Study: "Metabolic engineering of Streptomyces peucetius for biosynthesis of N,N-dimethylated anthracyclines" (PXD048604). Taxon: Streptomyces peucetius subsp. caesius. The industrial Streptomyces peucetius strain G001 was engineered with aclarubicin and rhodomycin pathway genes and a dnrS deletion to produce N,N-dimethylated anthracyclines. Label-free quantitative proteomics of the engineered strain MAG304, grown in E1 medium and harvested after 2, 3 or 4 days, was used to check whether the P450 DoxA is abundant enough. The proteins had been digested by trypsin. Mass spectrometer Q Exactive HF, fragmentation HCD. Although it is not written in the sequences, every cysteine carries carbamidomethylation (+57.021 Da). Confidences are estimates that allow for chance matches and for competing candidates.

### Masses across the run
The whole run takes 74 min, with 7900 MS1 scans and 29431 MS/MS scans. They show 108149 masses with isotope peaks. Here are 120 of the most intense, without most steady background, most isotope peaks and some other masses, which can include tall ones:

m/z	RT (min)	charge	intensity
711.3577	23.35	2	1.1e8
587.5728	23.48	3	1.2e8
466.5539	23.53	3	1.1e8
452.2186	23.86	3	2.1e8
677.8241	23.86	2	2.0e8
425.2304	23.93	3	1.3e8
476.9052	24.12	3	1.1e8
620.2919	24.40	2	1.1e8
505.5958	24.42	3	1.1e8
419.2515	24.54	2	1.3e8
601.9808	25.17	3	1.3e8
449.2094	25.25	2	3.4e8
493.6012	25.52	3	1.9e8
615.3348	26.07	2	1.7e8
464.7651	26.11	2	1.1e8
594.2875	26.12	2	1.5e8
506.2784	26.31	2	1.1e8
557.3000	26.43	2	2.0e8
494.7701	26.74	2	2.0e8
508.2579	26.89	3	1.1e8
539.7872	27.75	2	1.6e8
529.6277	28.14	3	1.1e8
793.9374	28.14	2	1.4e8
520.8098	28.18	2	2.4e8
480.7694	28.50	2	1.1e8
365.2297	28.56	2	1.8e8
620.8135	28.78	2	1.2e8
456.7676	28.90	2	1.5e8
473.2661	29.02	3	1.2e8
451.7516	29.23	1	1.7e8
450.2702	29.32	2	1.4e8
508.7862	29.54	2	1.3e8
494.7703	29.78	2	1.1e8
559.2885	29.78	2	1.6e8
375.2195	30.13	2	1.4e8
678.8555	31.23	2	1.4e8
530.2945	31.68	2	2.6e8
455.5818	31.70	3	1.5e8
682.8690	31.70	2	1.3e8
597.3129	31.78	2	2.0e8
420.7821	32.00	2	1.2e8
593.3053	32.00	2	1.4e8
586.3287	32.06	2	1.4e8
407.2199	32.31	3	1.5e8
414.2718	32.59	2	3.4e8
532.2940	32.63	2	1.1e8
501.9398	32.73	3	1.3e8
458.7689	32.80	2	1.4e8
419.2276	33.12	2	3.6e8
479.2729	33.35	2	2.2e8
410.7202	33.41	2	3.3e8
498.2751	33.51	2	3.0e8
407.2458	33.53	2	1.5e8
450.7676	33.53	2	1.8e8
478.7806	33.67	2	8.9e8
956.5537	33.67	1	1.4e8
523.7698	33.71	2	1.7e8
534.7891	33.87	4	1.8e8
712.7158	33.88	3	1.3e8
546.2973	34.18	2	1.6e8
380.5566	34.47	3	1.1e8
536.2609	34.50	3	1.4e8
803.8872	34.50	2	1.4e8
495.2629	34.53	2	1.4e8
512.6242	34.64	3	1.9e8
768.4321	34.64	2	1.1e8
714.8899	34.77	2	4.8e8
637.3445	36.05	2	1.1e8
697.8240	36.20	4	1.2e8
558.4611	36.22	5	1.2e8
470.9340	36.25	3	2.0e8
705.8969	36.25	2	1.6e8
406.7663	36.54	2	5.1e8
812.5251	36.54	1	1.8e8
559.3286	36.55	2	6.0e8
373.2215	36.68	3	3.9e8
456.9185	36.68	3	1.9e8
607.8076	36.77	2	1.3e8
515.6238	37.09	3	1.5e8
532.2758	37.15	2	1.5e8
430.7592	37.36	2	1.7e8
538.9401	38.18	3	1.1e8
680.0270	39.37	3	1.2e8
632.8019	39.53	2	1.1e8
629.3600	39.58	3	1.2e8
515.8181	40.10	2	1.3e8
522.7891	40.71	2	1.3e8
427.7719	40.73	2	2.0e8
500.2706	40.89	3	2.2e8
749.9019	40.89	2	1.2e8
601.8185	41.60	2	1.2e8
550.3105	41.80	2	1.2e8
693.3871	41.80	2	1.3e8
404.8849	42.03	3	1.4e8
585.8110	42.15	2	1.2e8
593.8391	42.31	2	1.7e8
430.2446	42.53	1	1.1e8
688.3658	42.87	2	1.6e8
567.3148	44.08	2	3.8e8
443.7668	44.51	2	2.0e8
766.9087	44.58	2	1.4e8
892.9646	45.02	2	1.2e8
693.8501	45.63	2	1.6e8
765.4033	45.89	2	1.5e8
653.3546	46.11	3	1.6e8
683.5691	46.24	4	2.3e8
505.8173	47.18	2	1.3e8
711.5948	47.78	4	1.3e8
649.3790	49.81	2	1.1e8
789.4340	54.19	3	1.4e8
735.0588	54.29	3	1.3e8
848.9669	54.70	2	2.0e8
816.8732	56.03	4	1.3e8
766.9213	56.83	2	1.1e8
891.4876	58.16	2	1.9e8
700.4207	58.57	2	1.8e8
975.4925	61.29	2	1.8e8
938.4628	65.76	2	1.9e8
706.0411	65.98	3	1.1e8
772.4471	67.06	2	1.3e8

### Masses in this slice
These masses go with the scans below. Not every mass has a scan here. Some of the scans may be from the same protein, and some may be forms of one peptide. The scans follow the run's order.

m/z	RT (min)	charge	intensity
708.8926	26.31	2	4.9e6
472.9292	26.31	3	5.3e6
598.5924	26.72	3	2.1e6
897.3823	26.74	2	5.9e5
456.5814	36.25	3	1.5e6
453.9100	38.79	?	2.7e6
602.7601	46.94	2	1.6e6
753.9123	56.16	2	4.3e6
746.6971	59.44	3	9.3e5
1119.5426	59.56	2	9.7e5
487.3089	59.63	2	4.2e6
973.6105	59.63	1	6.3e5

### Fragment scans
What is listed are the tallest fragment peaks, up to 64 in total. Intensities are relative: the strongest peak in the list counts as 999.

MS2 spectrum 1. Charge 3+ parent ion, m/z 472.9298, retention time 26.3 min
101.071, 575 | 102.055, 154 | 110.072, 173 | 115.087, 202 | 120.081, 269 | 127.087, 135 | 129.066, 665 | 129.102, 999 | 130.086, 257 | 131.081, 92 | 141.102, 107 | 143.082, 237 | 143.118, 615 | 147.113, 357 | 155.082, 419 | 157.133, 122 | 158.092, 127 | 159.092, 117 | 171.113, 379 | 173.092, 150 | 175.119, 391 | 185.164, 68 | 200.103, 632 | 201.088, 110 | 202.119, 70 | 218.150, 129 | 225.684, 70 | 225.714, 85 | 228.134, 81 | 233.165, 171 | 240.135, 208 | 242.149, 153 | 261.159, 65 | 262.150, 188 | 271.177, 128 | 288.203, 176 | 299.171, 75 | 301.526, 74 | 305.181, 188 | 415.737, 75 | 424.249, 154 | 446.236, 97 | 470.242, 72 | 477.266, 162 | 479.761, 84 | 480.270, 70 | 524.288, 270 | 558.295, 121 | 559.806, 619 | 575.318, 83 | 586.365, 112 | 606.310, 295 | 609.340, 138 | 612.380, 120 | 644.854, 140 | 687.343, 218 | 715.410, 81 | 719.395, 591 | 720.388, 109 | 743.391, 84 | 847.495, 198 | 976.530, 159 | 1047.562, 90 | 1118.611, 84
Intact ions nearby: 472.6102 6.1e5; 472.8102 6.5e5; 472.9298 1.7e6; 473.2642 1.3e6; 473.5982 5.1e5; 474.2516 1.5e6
Fragment assignments:
a2 101.071
imm(E) 102.055
int AA-28 115.087
b2 129.066
y1-18 129.102
y1-17 130.086
int AA 143.082
int AV-28 143.118
y1 147.113
int TA-18 155.082
int AV 171.113
int TA 173.092
b3 200.103
int AE 201.088
y2 218.150
int AAV 242.149
a4 271.177
b4 299.171
y3 305.181
y8-17(2+) 415.737
y8(2+) 424.249
y5 477.266
y9-18(2+) 479.761
y10(2+) 524.288
y11(2+) 559.806
y6 606.310
y12(2+) 609.340
y13(2+) 644.854
y7 719.395
y8 847.495
y9 976.530
y10 1047.562
y11 1118.611
Interpretation: GAAVAAEKLETASAK
How sure: 0.99

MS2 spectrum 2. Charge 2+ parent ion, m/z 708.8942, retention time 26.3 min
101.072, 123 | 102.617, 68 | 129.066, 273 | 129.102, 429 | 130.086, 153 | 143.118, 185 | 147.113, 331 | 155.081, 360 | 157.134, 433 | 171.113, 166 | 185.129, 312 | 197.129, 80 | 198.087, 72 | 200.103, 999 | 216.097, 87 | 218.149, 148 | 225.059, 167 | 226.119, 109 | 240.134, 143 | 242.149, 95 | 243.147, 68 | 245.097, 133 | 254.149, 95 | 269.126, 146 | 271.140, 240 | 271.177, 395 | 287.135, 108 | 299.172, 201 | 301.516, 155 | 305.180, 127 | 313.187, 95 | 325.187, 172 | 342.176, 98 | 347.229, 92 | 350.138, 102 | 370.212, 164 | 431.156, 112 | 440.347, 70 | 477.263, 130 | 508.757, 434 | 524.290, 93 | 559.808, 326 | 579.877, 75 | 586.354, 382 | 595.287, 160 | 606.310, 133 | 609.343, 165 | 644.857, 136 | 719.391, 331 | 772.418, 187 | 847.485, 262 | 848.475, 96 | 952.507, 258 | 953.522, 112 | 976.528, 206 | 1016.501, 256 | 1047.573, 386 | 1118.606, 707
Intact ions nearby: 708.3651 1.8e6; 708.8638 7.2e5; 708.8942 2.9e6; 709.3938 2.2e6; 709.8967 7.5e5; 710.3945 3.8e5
Same neutral mass as scan 1, in a different charge state and at about the same time. Shared peaks include that scan's y8, y9, y10, y10(2+), y11, y11(2+), y12(2+) and y13(2+).
Fragment assignments:
a2 101.072
b2 129.066
y1-18 129.102
y1-17 130.086
int AV-28 143.118
y1 147.113
int AV 171.113
b3 200.103
y2 218.149
int AAV 242.149
a4 271.177
b4 299.172
y3 305.180
int AAVA 313.187
b5 370.212
y5 477.263
y10(2+) 524.290
y11(2+) 559.808
y6 606.310
y12(2+) 609.343
y13(2+) 644.857
y7 719.391
y8 847.485
y9 976.528
y10 1047.573
y11 1118.606
Interpretation: GAAVAAEKLETASAK
How sure: 0.90

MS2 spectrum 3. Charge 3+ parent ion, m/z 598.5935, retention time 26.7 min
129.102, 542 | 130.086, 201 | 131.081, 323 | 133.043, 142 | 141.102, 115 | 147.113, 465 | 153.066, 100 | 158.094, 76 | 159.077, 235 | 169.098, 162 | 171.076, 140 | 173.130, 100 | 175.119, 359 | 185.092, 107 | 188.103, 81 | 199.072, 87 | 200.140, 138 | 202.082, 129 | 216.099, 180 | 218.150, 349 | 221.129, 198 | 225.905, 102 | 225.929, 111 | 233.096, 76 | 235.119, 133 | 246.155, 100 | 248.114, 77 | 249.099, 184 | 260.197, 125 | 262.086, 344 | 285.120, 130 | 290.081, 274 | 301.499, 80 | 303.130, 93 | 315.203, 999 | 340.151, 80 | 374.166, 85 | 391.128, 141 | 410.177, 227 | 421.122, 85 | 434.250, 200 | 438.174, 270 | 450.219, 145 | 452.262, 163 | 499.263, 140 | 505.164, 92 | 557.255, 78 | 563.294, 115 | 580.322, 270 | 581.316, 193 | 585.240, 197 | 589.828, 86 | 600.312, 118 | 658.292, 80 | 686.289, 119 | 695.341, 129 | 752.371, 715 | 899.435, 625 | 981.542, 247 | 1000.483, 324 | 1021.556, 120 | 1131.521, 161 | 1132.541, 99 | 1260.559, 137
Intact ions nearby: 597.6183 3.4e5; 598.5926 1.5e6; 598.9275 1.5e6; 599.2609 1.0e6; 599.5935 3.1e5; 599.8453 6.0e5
Fragment assignments:
y1-18 129.102
y1-17 130.086
a2 131.081
imm(C(cam)) 133.043
int PA-28 141.102
y1 147.113
b2 159.077
int PA 169.098
int NT-28 188.103
y2-18 200.140
int SN 202.082
int NT 216.099
y2 218.150
int MT 233.096
int HP 235.119
int TC 262.086
int SNT-18 285.120
int CE 290.081
int SNT 303.130
y3 315.203
b4 374.166
int TCE 391.128
int CEM 421.122
y4-18 434.250
int GDQH 438.174
y8(2+) 450.219
y4 452.262
y10-18(2+) 557.255
y5-17 563.294
y5 580.322
y6 695.341
y7 752.371
y8 899.435
y9 1000.483
y10 1131.521
y11 1260.559
Interpretation: ASNTCEMTFGDQHPAK
How sure: 0.99

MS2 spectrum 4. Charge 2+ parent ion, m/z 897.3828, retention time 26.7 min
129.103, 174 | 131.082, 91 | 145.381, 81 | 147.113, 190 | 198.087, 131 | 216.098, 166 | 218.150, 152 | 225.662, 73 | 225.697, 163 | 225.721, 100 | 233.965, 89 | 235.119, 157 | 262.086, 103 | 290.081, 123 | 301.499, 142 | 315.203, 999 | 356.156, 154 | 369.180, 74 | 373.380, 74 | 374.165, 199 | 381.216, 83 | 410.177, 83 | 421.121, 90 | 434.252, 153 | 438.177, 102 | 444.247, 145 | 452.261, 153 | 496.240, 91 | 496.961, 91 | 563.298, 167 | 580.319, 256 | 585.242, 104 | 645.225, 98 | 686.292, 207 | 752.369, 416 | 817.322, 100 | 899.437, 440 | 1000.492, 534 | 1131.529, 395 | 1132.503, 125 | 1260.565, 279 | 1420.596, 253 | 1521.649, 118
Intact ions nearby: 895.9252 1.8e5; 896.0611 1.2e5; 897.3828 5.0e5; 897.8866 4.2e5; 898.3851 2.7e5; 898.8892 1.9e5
The same neutral mass as scan 3, at another charge and at about the same time. Shared peaks include that scan's y3, y4, y5, y7, y8, y9, y10 and y11.
Fragment assignments:
y1-18 129.103
a2 131.082
y1 147.113
int NT-18 198.087
int NT 216.098
y2 218.150
int HP 235.119
int TC 262.086
int CE 290.081
y3 315.203
b4-18 356.156
b4 374.165
int CEM 421.121
y4-18 434.252
y4 452.261
y5-17 563.298
y5 580.319
b6-18 645.225
y7 752.369
y8 899.437
y9 1000.492
y10 1131.529
y11 1260.565
y12 1420.596
y13 1521.649
Interpretation: ASNTCEMTFGDQHPAK
How sure: 0.99

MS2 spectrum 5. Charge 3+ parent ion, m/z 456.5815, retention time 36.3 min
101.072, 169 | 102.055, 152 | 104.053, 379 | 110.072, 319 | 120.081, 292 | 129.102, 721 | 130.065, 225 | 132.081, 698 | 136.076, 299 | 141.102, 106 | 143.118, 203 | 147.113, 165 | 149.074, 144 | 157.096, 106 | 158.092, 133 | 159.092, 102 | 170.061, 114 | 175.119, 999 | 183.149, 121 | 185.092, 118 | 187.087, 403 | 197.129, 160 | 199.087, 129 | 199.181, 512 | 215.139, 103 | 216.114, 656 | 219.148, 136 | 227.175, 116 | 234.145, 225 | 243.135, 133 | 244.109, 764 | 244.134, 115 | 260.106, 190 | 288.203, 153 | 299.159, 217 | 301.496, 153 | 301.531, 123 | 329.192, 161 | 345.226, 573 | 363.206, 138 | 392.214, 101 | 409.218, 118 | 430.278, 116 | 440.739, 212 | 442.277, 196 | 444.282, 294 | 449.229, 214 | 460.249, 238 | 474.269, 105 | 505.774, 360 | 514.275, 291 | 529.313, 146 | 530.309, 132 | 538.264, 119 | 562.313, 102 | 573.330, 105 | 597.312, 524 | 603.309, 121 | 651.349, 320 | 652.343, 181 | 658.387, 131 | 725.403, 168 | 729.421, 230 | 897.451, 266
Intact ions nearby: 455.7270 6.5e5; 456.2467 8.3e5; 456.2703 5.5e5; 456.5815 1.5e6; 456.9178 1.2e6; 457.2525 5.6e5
Fragment assignments:
imm(H) 110.072
y1-17 158.092
imm(W) 159.092
y1 175.119
a2 216.114
b2 244.109
y2 288.203
y5(2+) 299.159
a3 329.192
y3 345.226
y6(2+) 363.206
y8(2+) 449.229
y4 460.249
y9(2+) 505.774
y10(2+) 562.313
y5 597.312
y6 725.403
y8 897.451
Interpretation: GWLIGDKHDGIR picked at isotope +1
How sure: 0.99

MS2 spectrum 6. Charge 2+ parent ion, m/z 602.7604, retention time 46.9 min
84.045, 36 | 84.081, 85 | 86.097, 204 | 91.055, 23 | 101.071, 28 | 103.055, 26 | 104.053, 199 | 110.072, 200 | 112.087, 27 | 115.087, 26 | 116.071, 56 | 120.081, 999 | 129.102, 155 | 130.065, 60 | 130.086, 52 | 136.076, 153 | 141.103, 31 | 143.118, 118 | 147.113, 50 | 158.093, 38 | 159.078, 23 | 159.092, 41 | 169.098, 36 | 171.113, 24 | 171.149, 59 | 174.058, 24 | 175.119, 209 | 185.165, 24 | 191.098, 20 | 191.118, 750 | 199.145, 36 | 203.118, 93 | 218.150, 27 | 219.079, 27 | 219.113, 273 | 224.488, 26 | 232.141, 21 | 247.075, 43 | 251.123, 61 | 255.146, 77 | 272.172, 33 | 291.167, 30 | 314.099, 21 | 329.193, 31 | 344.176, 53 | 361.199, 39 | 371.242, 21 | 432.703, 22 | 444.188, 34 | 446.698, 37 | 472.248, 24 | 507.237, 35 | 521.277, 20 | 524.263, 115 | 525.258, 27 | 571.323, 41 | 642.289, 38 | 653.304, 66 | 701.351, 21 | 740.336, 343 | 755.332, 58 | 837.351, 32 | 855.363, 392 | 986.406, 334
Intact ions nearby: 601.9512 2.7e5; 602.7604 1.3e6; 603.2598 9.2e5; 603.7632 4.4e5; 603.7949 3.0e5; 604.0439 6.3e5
Fragment assignments:
imm(E-18) 84.045
imm(M) 104.053
imm(R-17) 112.087
imm(F) 120.081
imm(Y) 136.076
y1-17 158.093
imm(W) 159.092
y1 175.119
a2 191.118
int MD-28 219.079
b2 219.113
int MD 247.075
y2-17 344.176
y2 361.199
y3-17 507.237
y3 524.263
y4 653.304
y5 740.336
y6-18 837.351
y6 855.363
y7 986.406
Interpretation: AFMDSEYWR
How sure: 0.99
Probably mixed in: DGRDPVDHYLDVMSGK [z=3] - y1 147.113, y3 291.167, b4 444.188, y5 521.277, b7 755.332

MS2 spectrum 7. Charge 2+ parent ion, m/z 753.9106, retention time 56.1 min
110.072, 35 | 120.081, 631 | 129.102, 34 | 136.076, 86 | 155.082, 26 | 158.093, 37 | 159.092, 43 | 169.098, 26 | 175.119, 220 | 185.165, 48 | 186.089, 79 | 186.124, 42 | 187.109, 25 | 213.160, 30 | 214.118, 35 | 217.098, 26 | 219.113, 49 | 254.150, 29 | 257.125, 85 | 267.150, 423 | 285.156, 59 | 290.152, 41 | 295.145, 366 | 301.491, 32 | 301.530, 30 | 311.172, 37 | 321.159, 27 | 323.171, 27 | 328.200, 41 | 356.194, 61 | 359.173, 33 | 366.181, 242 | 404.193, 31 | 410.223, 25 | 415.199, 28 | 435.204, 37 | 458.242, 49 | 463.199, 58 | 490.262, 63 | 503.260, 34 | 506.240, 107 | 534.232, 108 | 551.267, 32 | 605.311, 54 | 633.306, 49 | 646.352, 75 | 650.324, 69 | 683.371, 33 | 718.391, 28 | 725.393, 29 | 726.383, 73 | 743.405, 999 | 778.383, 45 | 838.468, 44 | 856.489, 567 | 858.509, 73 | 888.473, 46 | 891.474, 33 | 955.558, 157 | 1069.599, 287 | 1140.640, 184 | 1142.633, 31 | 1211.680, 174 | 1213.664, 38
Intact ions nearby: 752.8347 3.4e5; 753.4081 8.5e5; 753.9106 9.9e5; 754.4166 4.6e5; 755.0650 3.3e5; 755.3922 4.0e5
Fragment assignments:
imm(F) 120.081
int PG 155.082
y1-17 158.093
int VS-18 169.098
y1 175.119
int VL-28 185.165
int AN 186.089
int NV-28 186.124
int VS 187.109
int VL 213.160
int NV 214.118
int FA 219.113
int PGV 254.150
int AAN 257.125
a2 267.150
int ANV 285.156
int FAA 290.152
b2 295.145
int AANV 356.194
b3 366.181
int FAAN 404.193
y4 490.262
b5-17 534.232
b5 551.267
b6-17 633.306
y6 646.352
b6 650.324
y7-18 725.393
y7-17 726.383
y7 743.405
y8 856.489
y9 955.558
y10 1069.599
y11 1140.640
y12 1211.680
Interpretation: FFAANVLPGVSVER picked at isotope +1
How sure: 0.99

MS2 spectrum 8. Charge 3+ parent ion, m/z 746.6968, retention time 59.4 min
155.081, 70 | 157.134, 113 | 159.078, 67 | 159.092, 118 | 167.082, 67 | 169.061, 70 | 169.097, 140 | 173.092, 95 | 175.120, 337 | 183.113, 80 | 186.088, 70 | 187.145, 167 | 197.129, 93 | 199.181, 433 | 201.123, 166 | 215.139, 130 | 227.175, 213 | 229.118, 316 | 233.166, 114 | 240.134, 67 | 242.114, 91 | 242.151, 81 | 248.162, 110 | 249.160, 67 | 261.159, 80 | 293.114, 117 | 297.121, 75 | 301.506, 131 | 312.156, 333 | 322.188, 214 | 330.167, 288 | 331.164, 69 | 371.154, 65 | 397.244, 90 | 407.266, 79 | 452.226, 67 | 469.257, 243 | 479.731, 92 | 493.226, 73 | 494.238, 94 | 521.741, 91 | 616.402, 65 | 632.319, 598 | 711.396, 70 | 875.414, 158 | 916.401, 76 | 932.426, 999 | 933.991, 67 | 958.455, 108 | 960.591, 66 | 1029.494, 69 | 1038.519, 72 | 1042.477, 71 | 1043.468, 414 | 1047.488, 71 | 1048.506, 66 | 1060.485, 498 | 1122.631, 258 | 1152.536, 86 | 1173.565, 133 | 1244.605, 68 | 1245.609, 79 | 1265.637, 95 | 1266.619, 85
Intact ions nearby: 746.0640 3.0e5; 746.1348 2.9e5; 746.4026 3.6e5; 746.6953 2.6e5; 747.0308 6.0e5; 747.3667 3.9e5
Fragment assignments:
int TA-18 155.081
int GT 159.078
int TA 173.092
y1 175.120
int QG 186.088
int TL-28 187.145
int TL-18 197.129
a2 201.123
int TL 215.139
b2 229.118
int IQ 242.151
int YE 293.114
b3-18 312.156
y2 322.188
b3 330.167
int GTTA 331.164
y3-17 452.226
y3 469.257
int DTLY 493.226
y8-18(2+) 521.741
y4 632.319
y7 932.426
y8-18 1042.477
y8-17 1043.468
y8 1060.485
y9 1173.565
y10 1244.605
y10+i 1245.609
Interpretation: IDTLYEGTTAIQGQDYFFR
How sure: 0.99

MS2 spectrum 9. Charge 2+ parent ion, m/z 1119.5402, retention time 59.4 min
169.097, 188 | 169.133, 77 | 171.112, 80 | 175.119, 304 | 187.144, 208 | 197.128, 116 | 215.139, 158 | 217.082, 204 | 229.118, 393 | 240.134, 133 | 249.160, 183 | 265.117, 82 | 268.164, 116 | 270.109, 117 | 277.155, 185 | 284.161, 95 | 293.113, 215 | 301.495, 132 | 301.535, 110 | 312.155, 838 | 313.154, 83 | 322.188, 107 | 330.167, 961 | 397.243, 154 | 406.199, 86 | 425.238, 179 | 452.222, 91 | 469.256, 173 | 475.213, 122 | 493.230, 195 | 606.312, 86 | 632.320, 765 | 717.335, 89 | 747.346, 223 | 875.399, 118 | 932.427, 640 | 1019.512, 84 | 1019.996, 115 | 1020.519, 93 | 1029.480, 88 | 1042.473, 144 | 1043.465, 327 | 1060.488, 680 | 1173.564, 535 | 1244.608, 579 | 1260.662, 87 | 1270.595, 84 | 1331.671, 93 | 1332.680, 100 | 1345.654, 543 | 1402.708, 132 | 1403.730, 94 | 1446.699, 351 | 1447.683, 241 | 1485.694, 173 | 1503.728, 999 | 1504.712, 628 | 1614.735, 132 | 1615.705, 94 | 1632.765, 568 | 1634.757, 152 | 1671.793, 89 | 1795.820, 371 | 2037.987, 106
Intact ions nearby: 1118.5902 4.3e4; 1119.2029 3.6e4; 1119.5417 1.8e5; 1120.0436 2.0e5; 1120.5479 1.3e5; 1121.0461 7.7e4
Same neutral mass as scan 8, at another charge and at about the same time. The peaks in common include that scan's y1, y2, y3, y4, y7, y8, y9 and y10.
Fragment assignments:
y1 175.119
int TL-28 187.144
int TL-18 197.128
int TL 215.139
int DT 217.082
b2 229.118
int LY-28 249.160
int YE-28 265.117
int LY 277.155
int YE 293.113
b3-18 312.155
y2 322.188
b3 330.167
int LYE 406.199
b4-18 425.238
y3 469.256
int DTLY 493.230
b5 606.312
y4 632.320
y5 747.346
y6 875.399
y7 932.427
y8-18 1042.473
y8-17 1043.465
y8 1060.488
y9 1173.564
y10 1244.608
y11 1345.654
y12 1446.699
y13 1503.728
y14 1632.765
y15 1795.820
Interpretation: IDTLYEGTTAIQGQDYFFR
How sure: 0.99

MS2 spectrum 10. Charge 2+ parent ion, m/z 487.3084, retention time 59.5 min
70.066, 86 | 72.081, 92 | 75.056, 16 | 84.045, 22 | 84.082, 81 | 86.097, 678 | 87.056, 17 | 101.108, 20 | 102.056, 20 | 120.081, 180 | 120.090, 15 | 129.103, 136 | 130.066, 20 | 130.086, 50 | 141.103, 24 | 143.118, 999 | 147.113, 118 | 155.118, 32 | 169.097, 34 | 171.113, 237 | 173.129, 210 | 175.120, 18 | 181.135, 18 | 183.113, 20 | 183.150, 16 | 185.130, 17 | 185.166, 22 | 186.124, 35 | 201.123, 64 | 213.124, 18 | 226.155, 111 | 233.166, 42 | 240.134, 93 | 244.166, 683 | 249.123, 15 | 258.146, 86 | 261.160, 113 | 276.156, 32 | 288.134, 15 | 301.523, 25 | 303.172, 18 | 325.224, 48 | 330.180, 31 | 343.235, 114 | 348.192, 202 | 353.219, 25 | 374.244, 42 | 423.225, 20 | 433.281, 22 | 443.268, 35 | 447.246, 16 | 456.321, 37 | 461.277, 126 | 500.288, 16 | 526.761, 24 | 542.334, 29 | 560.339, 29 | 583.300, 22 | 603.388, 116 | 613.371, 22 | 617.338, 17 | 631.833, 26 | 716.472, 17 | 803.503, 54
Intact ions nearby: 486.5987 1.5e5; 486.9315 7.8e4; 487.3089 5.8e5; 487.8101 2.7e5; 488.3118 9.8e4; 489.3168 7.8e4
Fragment assignments:
imm(P) 70.066
imm(V) 72.081
imm(K-17) 84.082
imm(L/I) 86.097
imm(K) 101.108
imm(F) 120.081
y1-18 129.103
y1-17 130.086
a2 143.118
y1 147.113
b2 171.113
int LS-28 173.129
int LS-18 183.113
int LS 201.123
y2-18 226.155
int LF-28 233.166
b3-18 240.134
y2 244.166
b3 258.146
int LF 261.160
y3-18 325.224
int SLF-18 330.180
y3 343.235
int SLF 348.192
b4-18 353.219
int LFL 374.244
y4 456.321
int LSLF 461.277
b5-18 500.288
y5 603.388
b6-18 613.371
y6 716.472
y7 803.503
Interpretation: GLSLFLVPK
How sure: 0.98

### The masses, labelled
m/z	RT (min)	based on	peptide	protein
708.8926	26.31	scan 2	GAAVAAEKLETASAK	Acyl-CoA dehydrogenase (A0ABY6I8U2)
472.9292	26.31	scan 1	GAAVAAEKLETASAK	Acyl-CoA dehydrogenase (A0ABY6I8U2)
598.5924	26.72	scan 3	ASNTCEMTFGDQHPAK	Acyl-CoA dehydrogenase (A0ABY6I8U2)
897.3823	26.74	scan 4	ASNTCEMTFGDQHPAK	Acyl-CoA dehydrogenase (A0ABY6I8U2)
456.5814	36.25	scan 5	GWLIGDKHDGIR picked at isotope +1	Acyl-CoA dehydrogenase (A0ABY6I8U2)
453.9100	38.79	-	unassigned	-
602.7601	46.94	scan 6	AFMDSEYWR	Acyl-CoA dehydrogenase (A0ABY6I8U2)
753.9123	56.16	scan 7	FFAANVLPGVSVER picked at isotope +1	Acyl-CoA dehydrogenase (A0ABY6I8U2)
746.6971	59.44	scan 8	IDTLYEGTTAIQGQDYFFR	Acyl-CoA dehydrogenase (A0ABY6I8U2)
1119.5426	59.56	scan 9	IDTLYEGTTAIQGQDYFFR	Acyl-CoA dehydrogenase (A0ABY6I8U2)
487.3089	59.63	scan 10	GLSLFLVPK	Acyl-CoA dehydrogenase (A0ABY6I8U2)
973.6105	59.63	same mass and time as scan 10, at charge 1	GLSLFLVPK	Acyl-CoA dehydrogenase (A0ABY6I8U2)

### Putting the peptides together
- Scans 1, 2, 3, 4, 5, 6, 7, 8, 9 and 10: 7 peptides of Acyl-CoA dehydrogenase (OGH68_19045, A0ABY6I8U2). These scans cover residues 86-94, 225-233, 262-289, 440-458, 549-563 and 577-590 of its 608 residues.